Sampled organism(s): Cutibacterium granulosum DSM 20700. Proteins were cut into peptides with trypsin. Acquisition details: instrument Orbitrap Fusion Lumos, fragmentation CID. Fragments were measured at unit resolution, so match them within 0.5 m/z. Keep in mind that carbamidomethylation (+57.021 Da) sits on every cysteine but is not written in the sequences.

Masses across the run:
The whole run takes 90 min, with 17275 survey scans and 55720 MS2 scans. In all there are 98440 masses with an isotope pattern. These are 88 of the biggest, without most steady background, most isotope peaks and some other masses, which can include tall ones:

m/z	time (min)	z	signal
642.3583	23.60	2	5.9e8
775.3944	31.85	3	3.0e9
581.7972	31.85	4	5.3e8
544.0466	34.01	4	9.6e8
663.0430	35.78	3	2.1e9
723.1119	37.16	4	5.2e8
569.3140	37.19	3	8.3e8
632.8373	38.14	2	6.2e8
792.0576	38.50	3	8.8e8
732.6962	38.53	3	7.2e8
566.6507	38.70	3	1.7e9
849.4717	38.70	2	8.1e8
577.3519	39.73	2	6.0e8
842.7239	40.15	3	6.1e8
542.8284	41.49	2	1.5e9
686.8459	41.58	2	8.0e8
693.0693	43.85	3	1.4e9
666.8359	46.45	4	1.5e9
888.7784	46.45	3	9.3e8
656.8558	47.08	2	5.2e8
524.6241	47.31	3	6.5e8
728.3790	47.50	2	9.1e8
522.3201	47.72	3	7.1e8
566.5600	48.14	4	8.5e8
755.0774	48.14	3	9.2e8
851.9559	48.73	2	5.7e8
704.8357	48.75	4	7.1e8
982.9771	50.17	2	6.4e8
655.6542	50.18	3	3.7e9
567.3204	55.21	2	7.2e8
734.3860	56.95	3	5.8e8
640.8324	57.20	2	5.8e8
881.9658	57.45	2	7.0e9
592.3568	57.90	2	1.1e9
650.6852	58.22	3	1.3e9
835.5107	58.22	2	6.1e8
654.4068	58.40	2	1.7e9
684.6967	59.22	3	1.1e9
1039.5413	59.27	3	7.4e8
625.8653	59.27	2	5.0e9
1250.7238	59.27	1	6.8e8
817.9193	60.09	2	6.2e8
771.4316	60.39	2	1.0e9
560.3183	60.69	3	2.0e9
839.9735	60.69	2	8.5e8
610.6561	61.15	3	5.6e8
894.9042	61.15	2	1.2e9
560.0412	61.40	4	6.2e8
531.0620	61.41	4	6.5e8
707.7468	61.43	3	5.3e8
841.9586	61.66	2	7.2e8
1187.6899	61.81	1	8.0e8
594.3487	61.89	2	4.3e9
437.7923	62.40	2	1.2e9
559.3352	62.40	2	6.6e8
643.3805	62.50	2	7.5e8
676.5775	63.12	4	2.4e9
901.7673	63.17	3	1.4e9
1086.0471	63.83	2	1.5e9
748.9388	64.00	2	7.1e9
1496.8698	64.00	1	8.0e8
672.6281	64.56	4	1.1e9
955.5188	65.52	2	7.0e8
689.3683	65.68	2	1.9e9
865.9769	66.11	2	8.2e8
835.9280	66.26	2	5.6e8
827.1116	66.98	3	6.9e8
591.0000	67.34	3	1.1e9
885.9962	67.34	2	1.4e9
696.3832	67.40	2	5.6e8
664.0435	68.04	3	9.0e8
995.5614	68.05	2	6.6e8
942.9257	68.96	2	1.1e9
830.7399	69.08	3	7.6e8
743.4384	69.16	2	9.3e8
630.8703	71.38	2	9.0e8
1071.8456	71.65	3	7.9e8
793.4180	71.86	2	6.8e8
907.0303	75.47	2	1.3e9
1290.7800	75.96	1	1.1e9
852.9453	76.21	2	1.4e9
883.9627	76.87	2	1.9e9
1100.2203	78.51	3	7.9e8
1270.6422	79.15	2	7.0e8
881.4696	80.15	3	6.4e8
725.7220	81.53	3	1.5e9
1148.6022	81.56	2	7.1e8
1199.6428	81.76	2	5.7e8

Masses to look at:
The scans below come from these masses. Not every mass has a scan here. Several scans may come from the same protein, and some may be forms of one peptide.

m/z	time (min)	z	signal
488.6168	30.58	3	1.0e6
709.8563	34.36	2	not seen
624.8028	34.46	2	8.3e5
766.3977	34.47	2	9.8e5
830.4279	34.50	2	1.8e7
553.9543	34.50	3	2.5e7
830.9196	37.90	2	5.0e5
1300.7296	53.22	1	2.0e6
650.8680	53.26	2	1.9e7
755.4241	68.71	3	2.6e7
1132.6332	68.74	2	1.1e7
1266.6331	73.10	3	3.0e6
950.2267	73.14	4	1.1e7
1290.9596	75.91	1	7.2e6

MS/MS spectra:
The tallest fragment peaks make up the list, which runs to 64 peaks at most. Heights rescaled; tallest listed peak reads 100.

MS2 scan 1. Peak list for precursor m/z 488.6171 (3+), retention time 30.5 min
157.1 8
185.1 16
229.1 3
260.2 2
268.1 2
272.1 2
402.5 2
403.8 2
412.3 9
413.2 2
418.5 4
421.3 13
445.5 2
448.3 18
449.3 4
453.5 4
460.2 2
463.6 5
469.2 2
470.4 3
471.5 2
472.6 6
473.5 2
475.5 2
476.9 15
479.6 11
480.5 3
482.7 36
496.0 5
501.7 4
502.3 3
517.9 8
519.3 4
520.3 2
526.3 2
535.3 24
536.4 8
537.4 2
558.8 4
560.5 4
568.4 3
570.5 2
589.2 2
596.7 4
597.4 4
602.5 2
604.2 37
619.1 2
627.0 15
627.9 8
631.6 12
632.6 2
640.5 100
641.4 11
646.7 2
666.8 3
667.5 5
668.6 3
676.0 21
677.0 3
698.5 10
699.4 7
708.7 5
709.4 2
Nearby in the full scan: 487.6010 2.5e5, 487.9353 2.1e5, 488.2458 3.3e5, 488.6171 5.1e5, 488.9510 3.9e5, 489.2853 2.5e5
Annotation: y4 (470.4), y10^2+ (517.9), y11^2+ +T (568.4), y13^2+ +SG (640.5), y14^2+ +A (676.0), b2 +IA (185.1), b3 +S (272.1), b5-H2O (412.3), precursor-H2O^3+ (482.7), b5-H2O iso1 (413.2)
Ranking: {"IASGTPLVIAAHGTR": "98%"}
Source protein: precorrin-2 dehydrogenase (H641_08812, U1GAG4)

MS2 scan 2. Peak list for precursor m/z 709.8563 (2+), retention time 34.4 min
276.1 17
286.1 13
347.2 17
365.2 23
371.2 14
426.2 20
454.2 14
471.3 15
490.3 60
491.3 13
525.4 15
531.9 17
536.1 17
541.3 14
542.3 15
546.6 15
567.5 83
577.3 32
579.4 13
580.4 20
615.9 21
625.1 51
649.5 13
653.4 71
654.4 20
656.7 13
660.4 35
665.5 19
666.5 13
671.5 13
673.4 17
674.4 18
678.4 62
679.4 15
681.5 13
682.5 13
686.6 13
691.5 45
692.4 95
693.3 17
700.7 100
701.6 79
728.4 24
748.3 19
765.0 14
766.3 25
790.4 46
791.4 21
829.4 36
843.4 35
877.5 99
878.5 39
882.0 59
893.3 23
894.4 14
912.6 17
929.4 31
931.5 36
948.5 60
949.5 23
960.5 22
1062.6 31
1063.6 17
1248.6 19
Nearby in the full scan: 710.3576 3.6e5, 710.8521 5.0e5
Annotation: y2 +TR (276.1), y4 +TL (490.3), y5 +Y (653.4), y6 +H (790.4), y7 +S (877.5), y8 +A (948.5), y9 +N (1062.6), y9^2+ (531.9), y10^2+ +A (567.5), y11 +D (1248.6), y11^2+ (625.1), y12^2+ +A (660.4), b3 +VAD (286.1), b5 +AN (471.3), b6 +A (542.3), b8 +SH (766.3), b9 +Y (929.4), y3-H2O (371.2), b5-NH3 (454.2), b8-H2O (748.3), precursor-H2O^2+ (700.7), y4 iso1 (491.3), y5 iso1 (654.4), y6 iso1 (791.4), y7 iso1 (878.5), y8 iso1 (949.5), y9 iso1 (1063.6)
Ranking: {"VADANASHYTLTR": "99%"}
Source protein: precorrin-2 dehydrogenase (H641_08812, U1GAG4)

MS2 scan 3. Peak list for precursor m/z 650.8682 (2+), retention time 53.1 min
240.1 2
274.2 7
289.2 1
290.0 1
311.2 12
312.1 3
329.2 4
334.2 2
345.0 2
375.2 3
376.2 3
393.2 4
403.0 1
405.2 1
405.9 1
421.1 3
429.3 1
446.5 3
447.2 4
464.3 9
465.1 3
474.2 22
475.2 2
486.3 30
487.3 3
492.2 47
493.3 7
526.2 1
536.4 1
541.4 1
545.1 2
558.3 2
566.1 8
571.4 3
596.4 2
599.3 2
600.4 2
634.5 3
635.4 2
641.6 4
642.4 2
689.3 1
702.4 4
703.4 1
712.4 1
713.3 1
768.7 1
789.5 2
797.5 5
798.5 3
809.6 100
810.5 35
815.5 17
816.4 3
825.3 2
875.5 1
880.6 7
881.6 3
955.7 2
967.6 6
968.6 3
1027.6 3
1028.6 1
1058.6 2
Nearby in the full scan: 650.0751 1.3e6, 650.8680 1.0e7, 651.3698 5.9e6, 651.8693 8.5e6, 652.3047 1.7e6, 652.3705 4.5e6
Annotation: y2 +VR (274.2), y4 +PD (486.3), y5 +L (599.3), y7 +PL (809.6), y8 +A (880.6), y9 +S (967.6), y10^2+ +Y (566.1), b3 +VAY (334.2), b4 +S (421.1), b5 +A (492.2), b7 +PL (702.4), b8 +L (815.5), b10 +PD (1027.6), b5-H2O (474.2), b6-H2O (571.4), b8-H2O (797.5), a4 (393.2), a5 (464.3), b5-H2O iso1 (475.2), y4 iso1 (487.3), b5 iso1 (493.3), b7 iso1 (703.4), y7 iso1 (810.5), b8 iso1 (816.4), y8 iso1 (881.6), y9 iso1 (968.6), b10 iso1 (1028.6)
Ranking: {"VAYSAPLLPDVR": "99%"}
Source protein: precorrin-2 dehydrogenase (H641_08812, U1GAG4)

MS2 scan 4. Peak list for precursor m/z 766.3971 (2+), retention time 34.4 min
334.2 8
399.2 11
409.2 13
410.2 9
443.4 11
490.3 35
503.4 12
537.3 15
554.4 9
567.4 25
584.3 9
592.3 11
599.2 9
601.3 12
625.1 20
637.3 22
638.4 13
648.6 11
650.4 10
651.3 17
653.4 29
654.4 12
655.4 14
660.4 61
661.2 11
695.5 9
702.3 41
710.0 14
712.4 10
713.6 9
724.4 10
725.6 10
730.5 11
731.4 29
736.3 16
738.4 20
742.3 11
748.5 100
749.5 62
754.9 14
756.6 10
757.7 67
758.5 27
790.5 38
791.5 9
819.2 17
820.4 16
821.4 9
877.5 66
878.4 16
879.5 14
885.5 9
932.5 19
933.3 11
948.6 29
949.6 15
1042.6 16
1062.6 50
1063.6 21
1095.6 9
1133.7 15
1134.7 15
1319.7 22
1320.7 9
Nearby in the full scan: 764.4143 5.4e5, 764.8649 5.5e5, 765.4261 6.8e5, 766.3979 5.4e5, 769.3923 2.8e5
Relative to scan 2, the neutral mass is about 113.08 Da heavier. Shared peaks include that scan's y4, y5, y6, y7, y8, y9, y11^2+ and y12^2+. Moved by the same mass: scan 2's b3 to 399.2 (b4 here), b5 to 584.3 (b6 here), b6 to 655.4 (b7 here), b9 to 1042.6 (b10 here).
Annotation: y4 (490.3), y5 +Y (653.4), y6 +H (790.5), y7 +S (877.5), y8 +A (948.6), y9 +N (1062.6), y10 +A (1133.7), y11^2+ +D (625.1), y12 +A (1319.7), y12^2+ (660.4), y13^2+ +V (710.0), b4 (399.2), b6 +AN (584.3), b7 +A (655.4), b8 +S (742.3), b10 +HY (1042.6), b7-H2O (637.3), b8-H2O (724.4), b6-NH3 or y10^2+ (567.4), precursor-H2O^2+ (757.7), y5 iso1 (654.4), y6 iso1 (791.5), y7 iso1 (878.4), y8 iso1 (949.6), y9 iso1 (1063.6), y12 iso1 (1320.7)
Ranking: {"LVADANASHYTLTR": "99%"}
Source protein: precorrin-2 dehydrogenase (H641_08812, U1GAG4)

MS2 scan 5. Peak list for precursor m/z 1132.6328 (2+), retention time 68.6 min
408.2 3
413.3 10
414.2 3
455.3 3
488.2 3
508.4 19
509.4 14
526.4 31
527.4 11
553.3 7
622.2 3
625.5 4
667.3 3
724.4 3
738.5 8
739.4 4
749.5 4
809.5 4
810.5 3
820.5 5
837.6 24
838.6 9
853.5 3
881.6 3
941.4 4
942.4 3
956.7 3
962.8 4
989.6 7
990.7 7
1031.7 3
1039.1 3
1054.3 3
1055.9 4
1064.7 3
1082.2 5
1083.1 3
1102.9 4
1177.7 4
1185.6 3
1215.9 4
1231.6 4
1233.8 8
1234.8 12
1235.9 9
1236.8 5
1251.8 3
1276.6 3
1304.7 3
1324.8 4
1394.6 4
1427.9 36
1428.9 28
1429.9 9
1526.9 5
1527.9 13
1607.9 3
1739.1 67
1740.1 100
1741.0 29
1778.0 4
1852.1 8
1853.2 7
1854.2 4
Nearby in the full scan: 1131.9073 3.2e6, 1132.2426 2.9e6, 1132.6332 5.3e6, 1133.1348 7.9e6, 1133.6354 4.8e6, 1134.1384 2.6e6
Annotation: y9 (989.6), y11 +EL (1231.6), y13 +PV (1427.9), y14 +V (1526.9), y16 +PD (1739.1), y17 +L (1852.1), y18^2+ +K (990.7), b4 (413.3), b5 +L (526.4), b7 +PD (738.5), b8 +V (837.6), b5-H2O (508.4), b8-NH3 (820.5), a8 (809.5), b4 iso1 (414.2), b5 iso1 (527.4), b7 iso1 (739.4), b8 iso1 (838.6), y13 iso1 (1428.9), y17 iso1 (1853.2)
Ranking: {"VANKLPDVPVELGFVELAEPK": "99%"}
Source protein: precorrin-2 dehydrogenase (H641_08812, U1GAG4)

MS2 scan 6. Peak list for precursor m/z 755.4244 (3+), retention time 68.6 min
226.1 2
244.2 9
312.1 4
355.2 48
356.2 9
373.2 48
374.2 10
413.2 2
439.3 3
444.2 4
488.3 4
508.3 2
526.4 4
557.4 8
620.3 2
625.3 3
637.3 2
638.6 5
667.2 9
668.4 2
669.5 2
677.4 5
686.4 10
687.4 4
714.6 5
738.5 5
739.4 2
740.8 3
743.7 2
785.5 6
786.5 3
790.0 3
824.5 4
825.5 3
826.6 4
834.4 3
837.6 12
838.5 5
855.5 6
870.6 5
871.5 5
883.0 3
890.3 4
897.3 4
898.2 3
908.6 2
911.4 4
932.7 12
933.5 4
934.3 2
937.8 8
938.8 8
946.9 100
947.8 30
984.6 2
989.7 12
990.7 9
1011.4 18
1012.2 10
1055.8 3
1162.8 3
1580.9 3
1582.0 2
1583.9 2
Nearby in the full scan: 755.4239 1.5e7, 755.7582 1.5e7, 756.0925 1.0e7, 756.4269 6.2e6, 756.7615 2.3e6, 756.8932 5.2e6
The same neutral mass as scan 5, at another charge and at about the same time. Recurring here: that scan's b5, b7, b8 and y9.
Annotation: y2 +PK (244.2), y3 +E (373.2), y4 +A (444.2), y5 +L (557.4), y6 +E (686.4), y7 +V (785.5), y8 +F (932.7), y9 +G (989.7), y13^2+ (714.6), b5 (526.4), b7 +PD (738.5), b8 +V (837.6), b11 +PVE (1162.8), b12^2+ +L (638.6), b13^2+ +G (667.2), b15^2+ +FV (790.0), b18^2+ +ELA (946.9), b19^2+ +E (1011.4), y2-H2O (226.1), y3-H2O (355.2), y3 iso1 (374.2), y6 iso1 (687.4), b7 iso1 (739.4), y7 iso1 (786.5), b8 iso1 (838.5), y8 iso1 (933.5)
Ranking: {"VANKLPDVPVELGFVELAEPK": "99%"}
Source protein: precorrin-2 dehydrogenase (H641_08812, U1GAG4)

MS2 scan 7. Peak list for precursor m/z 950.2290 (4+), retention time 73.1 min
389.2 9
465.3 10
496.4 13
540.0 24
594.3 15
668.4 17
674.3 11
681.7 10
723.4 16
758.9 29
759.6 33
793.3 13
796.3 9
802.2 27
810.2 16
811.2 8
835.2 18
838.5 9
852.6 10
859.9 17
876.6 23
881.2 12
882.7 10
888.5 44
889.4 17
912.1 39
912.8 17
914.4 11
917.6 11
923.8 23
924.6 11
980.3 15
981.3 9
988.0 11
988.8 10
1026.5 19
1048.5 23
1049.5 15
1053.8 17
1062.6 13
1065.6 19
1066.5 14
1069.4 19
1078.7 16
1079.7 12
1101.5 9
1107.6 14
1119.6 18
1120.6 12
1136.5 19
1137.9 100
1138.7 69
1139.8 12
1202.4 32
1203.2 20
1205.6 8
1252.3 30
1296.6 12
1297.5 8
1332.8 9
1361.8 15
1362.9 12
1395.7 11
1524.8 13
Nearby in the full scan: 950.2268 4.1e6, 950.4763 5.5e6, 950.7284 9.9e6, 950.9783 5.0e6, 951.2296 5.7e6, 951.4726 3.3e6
Annotation: y4 (496.4), y6 +TA (668.4), y8 +AL (852.6), y10 +PE (1078.7), y10^2+ (540.0), y13 +PSV (1361.8), y14^2+ +R (759.6), y15^2+ +T (810.2), y16^2+ +V (859.9), y17^2+ +Q (923.8), y18^2+ +I (980.3), y19^2+ +F (1053.8), y21^2+ +PA (1137.9), y22^2+ +E (1202.4), y24^3+ +CV (888.5), y25^3+ +A (912.1), y27^3+ +DL (988.0), b3 +MFW (465.3), b4 +E (594.3), b5 +E (723.4), b8 +NDL (1065.6), b9 +A (1136.5), b10 +C (1296.6), b11 +V (1395.7), b12 +E (1524.8), b8-NH3 (1048.5), b8-NH3 iso1 (1049.5), b8 iso1 (1066.5), y10 iso1 (1079.7), b10 iso1 (1297.5), y13 iso1 (1362.9)
Ranking: {"MFWEENDLACVEPAFIQVTRPSVPEALTALHAR": "99%"}
Source protein: precorrin-2 dehydrogenase (H641_08812, U1GAG4)

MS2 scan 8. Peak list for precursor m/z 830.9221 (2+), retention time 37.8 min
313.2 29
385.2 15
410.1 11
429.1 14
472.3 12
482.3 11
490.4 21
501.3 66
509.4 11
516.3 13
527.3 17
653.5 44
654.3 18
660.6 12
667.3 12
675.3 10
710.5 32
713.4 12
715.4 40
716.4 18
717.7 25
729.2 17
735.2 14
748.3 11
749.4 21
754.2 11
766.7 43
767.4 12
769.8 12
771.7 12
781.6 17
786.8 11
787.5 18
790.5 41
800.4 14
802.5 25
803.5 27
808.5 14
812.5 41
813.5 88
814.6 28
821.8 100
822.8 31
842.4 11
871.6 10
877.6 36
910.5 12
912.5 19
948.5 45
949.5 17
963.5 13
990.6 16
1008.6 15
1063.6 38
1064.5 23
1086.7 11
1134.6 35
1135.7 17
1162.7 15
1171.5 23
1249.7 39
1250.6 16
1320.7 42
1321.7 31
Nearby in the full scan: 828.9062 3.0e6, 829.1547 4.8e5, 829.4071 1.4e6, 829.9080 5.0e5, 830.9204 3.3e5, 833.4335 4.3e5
Against scan 4, the neutral mass is about 129.05 Da heavier. Recurring here: that scan's y4, y5, y6, y7 and y8. Moved by the same mass: scan 4's b6 to 713.4 (b8 here), b8 to 871.6 (b10 here), b10 to 1171.5 (b12 here).
Annotation: y4 (490.4), y5 +Y (653.5), y6 +H (790.5), y7 +S (877.6), y8 +A (948.5), y9 +N[+0.9840] (1063.6), y10 +A (1134.6), y11 +D (1249.7), y12 +A (1320.7), y13^2+ +V (710.5), y15^2+ +AL (802.5), b6 (527.3), b8 +AN[+0.9840] (713.4), b10 +AS (871.6), b11 +H (1008.6), b12 +Y (1171.5), b6-H2O (509.4), b9-NH3 (767.4), b11-H2O (990.6), a4 (313.2), precursor-H2O^2+ (821.8), y8 iso1 (949.5), y9 iso1 (1064.5), y10 iso1 (1135.7), y11 iso1 (1250.6), y12 iso1 (1321.7)
Ranking: {"GALVADAN[+0.9840]ASHYTLTR": "99%"}
Source protein: precorrin-2 dehydrogenase (H641_08812, U1GAG4)

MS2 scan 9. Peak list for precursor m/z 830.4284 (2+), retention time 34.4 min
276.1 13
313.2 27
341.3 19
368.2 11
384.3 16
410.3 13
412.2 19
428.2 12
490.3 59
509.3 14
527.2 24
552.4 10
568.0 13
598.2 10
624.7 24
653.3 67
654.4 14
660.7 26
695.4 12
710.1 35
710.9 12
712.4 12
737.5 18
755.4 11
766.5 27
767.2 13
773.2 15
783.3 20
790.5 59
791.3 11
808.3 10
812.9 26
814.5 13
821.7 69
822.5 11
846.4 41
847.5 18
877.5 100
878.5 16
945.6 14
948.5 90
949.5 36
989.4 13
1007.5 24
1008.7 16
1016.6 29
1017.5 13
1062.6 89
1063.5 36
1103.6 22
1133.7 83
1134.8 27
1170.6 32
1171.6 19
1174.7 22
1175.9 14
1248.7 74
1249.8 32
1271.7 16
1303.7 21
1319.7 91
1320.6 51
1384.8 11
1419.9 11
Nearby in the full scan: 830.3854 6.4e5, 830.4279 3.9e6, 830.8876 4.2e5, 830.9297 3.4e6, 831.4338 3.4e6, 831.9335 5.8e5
Against scan 8, this peptide measures about 0.99 Da lighter. The peaks in common include scan 8's b6, y4, y5, y6, y7, y8 and y13^2+.
Annotation: y2 +TR (276.1), y4 +TL (490.3), y5 +Y (653.3), y6 +H (790.5), y7 +S (877.5), y8 +A (948.5), y9 +N (1062.6), y10 +A (1133.7), y11 +D (1248.7), y12 +A (1319.7), y13^2+ +V (710.1), b4 (341.3), b5 +A (412.2), b6 +D (527.2), b7 +A (598.2), b8 +N (712.4), b9 +A (783.3), b11 +SH (1007.5), b12 +Y (1170.6), b13 +T (1271.7), b14 +L (1384.8), b6-H2O (509.3), b8-NH3 (695.4), a4 (313.2), a5 (384.3), b9-NH3 or y14^2+ (766.5), precursor-H2O^2+ (821.7), y5 iso1 (654.4), y7 iso1 (878.5), y8 iso1 (949.5), y9 iso1 (1063.5), y10 iso1 (1134.8), b12 iso1 (1171.6), y11 iso1 (1249.8), y12 iso1 (1320.6)
Ranking: {"GALVADANASHYTLTR": "99%"}
Source protein: precorrin-2 dehydrogenase (H641_08812, U1GAG4)

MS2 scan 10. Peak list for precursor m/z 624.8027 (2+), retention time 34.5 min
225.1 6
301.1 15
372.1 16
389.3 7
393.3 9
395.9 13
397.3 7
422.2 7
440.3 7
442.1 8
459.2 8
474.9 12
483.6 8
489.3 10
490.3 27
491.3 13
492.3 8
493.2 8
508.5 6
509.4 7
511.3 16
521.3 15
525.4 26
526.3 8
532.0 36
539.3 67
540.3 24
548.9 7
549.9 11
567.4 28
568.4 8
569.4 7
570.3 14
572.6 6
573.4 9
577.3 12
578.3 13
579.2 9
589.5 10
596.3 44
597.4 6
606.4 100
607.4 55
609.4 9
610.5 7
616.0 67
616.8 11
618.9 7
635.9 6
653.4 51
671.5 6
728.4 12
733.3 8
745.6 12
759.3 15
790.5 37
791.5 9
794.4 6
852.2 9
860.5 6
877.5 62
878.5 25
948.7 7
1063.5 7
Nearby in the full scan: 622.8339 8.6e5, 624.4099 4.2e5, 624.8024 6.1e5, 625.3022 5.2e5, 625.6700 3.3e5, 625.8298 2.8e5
Relative to scan 2, this peptide measures about 170.11 Da lighter. Shared peaks include scan 2's y4, y5, y6, y7, y8, y9^2+ and y10^2+. Shifted by that mass: that scan's b5 to 301.1 (b3 here), b6 to 372.1 (b4 here), b8 to 596.3 (b6 here), b9 to 759.3 (b7 here).
Annotation: y3 +LTR (389.3), y4 +T (490.3), y5 +Y (653.4), y6 +H (790.5), y6^2+ (395.9), y7 +S (877.5), y8 +A (948.7), y8^2+ (474.9), y9^2+ +N (532.0), y10^2+ +A (567.4), b3 +DAN (301.1), b4 +A (372.1), b5 +S (459.2), b6 +H (596.3), b7 +Y (759.3), b6-H2O (578.3), precursor-H2O^2+ (616.0), b6 iso1 (597.4), y6 iso1 (791.5), y7 iso1 (878.5)
Ranking: {"DANASHYTLTR": "99%"}
Source protein: precorrin-2 dehydrogenase (H641_08812, U1GAG4)

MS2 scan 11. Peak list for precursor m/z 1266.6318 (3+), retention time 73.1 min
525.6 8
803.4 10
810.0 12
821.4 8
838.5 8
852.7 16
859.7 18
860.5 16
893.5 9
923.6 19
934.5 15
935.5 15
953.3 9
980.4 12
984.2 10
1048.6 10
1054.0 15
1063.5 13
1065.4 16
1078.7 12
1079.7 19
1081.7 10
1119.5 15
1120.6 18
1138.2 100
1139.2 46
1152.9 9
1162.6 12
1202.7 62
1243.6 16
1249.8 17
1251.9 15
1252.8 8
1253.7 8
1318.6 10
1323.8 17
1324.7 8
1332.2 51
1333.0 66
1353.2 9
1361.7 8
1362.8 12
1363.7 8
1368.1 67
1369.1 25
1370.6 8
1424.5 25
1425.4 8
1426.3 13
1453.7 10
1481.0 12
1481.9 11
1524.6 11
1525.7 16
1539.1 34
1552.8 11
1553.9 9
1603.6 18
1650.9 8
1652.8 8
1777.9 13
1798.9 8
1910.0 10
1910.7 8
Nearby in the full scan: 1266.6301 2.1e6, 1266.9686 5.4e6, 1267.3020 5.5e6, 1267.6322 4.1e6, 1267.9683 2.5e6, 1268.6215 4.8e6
The same neutral mass as scan 7, at another charge and at about the same time. Recurring here: scan 7's y8, y10, y13, y15^2+, y16^2+, y17^2+, y18^2+ and y19^2+.
Annotation: y8 (852.7), y10 +PE (1078.7), y13 +PSV (1361.7), y15^2+ +TR (810.0), y16^2+ +V (859.7), y17^2+ +Q (923.6), y18^2+ +I (980.4), y19^2+ +F (1054.0), y23^2+ (1251.9), y24^2+ +C (1332.2), b8 (1065.4), b12 (1524.6), b7-H2O (934.5), b9-NH3 (1119.5), b18-H2O^2+ (1081.7)
Ranking: {"MFWEENDLACVEPAFIQVTRPSVPEALTALHAR": "90%"}
Source protein: precorrin-2 dehydrogenase (H641_08812, U1GAG4)

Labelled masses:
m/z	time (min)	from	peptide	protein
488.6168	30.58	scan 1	IASGTPLVIAAHGTR	precorrin-2 dehydrogenase (U1GAG4)
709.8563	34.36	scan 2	VADANASHYTLTR	precorrin-2 dehydrogenase (U1GAG4)
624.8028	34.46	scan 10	DANASHYTLTR	precorrin-2 dehydrogenase (U1GAG4)
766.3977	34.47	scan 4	LVADANASHYTLTR	precorrin-2 dehydrogenase (U1GAG4)
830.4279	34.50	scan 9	GALVADANASHYTLTR	precorrin-2 dehydrogenase (U1GAG4)
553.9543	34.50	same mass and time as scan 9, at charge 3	GALVADANASHYTLTR	precorrin-2 dehydrogenase (U1GAG4)
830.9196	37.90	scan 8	GALVADAN[+0.9840]ASHYTLTR	precorrin-2 dehydrogenase (U1GAG4)
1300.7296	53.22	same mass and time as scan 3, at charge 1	VAYSAPLLPDVR	precorrin-2 dehydrogenase (U1GAG4)
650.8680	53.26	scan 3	VAYSAPLLPDVR	precorrin-2 dehydrogenase (U1GAG4)
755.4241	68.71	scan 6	VANKLPDVPVELGFVELAEPK	precorrin-2 dehydrogenase (U1GAG4)
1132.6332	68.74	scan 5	VANKLPDVPVELGFVELAEPK	precorrin-2 dehydrogenase (U1GAG4)
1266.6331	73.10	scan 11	MFWEENDLACVEPAFIQVTRPSVPEALTALHAR	precorrin-2 dehydrogenase (U1GAG4)
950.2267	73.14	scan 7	MFWEENDLACVEPAFIQVTRPSVPEALTALHAR	precorrin-2 dehydrogenase (U1GAG4)
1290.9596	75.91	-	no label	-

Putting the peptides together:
- Scans 1, 2, 3, 4, 5, 6, 7, 8, 9, 10 and 11: 8 peptides of precorrin-2 dehydrogenase (H641_08812, U1GAG4). These scans cover residues 6-20, 35-55, 113-124 and 159-207 of its 424 residues.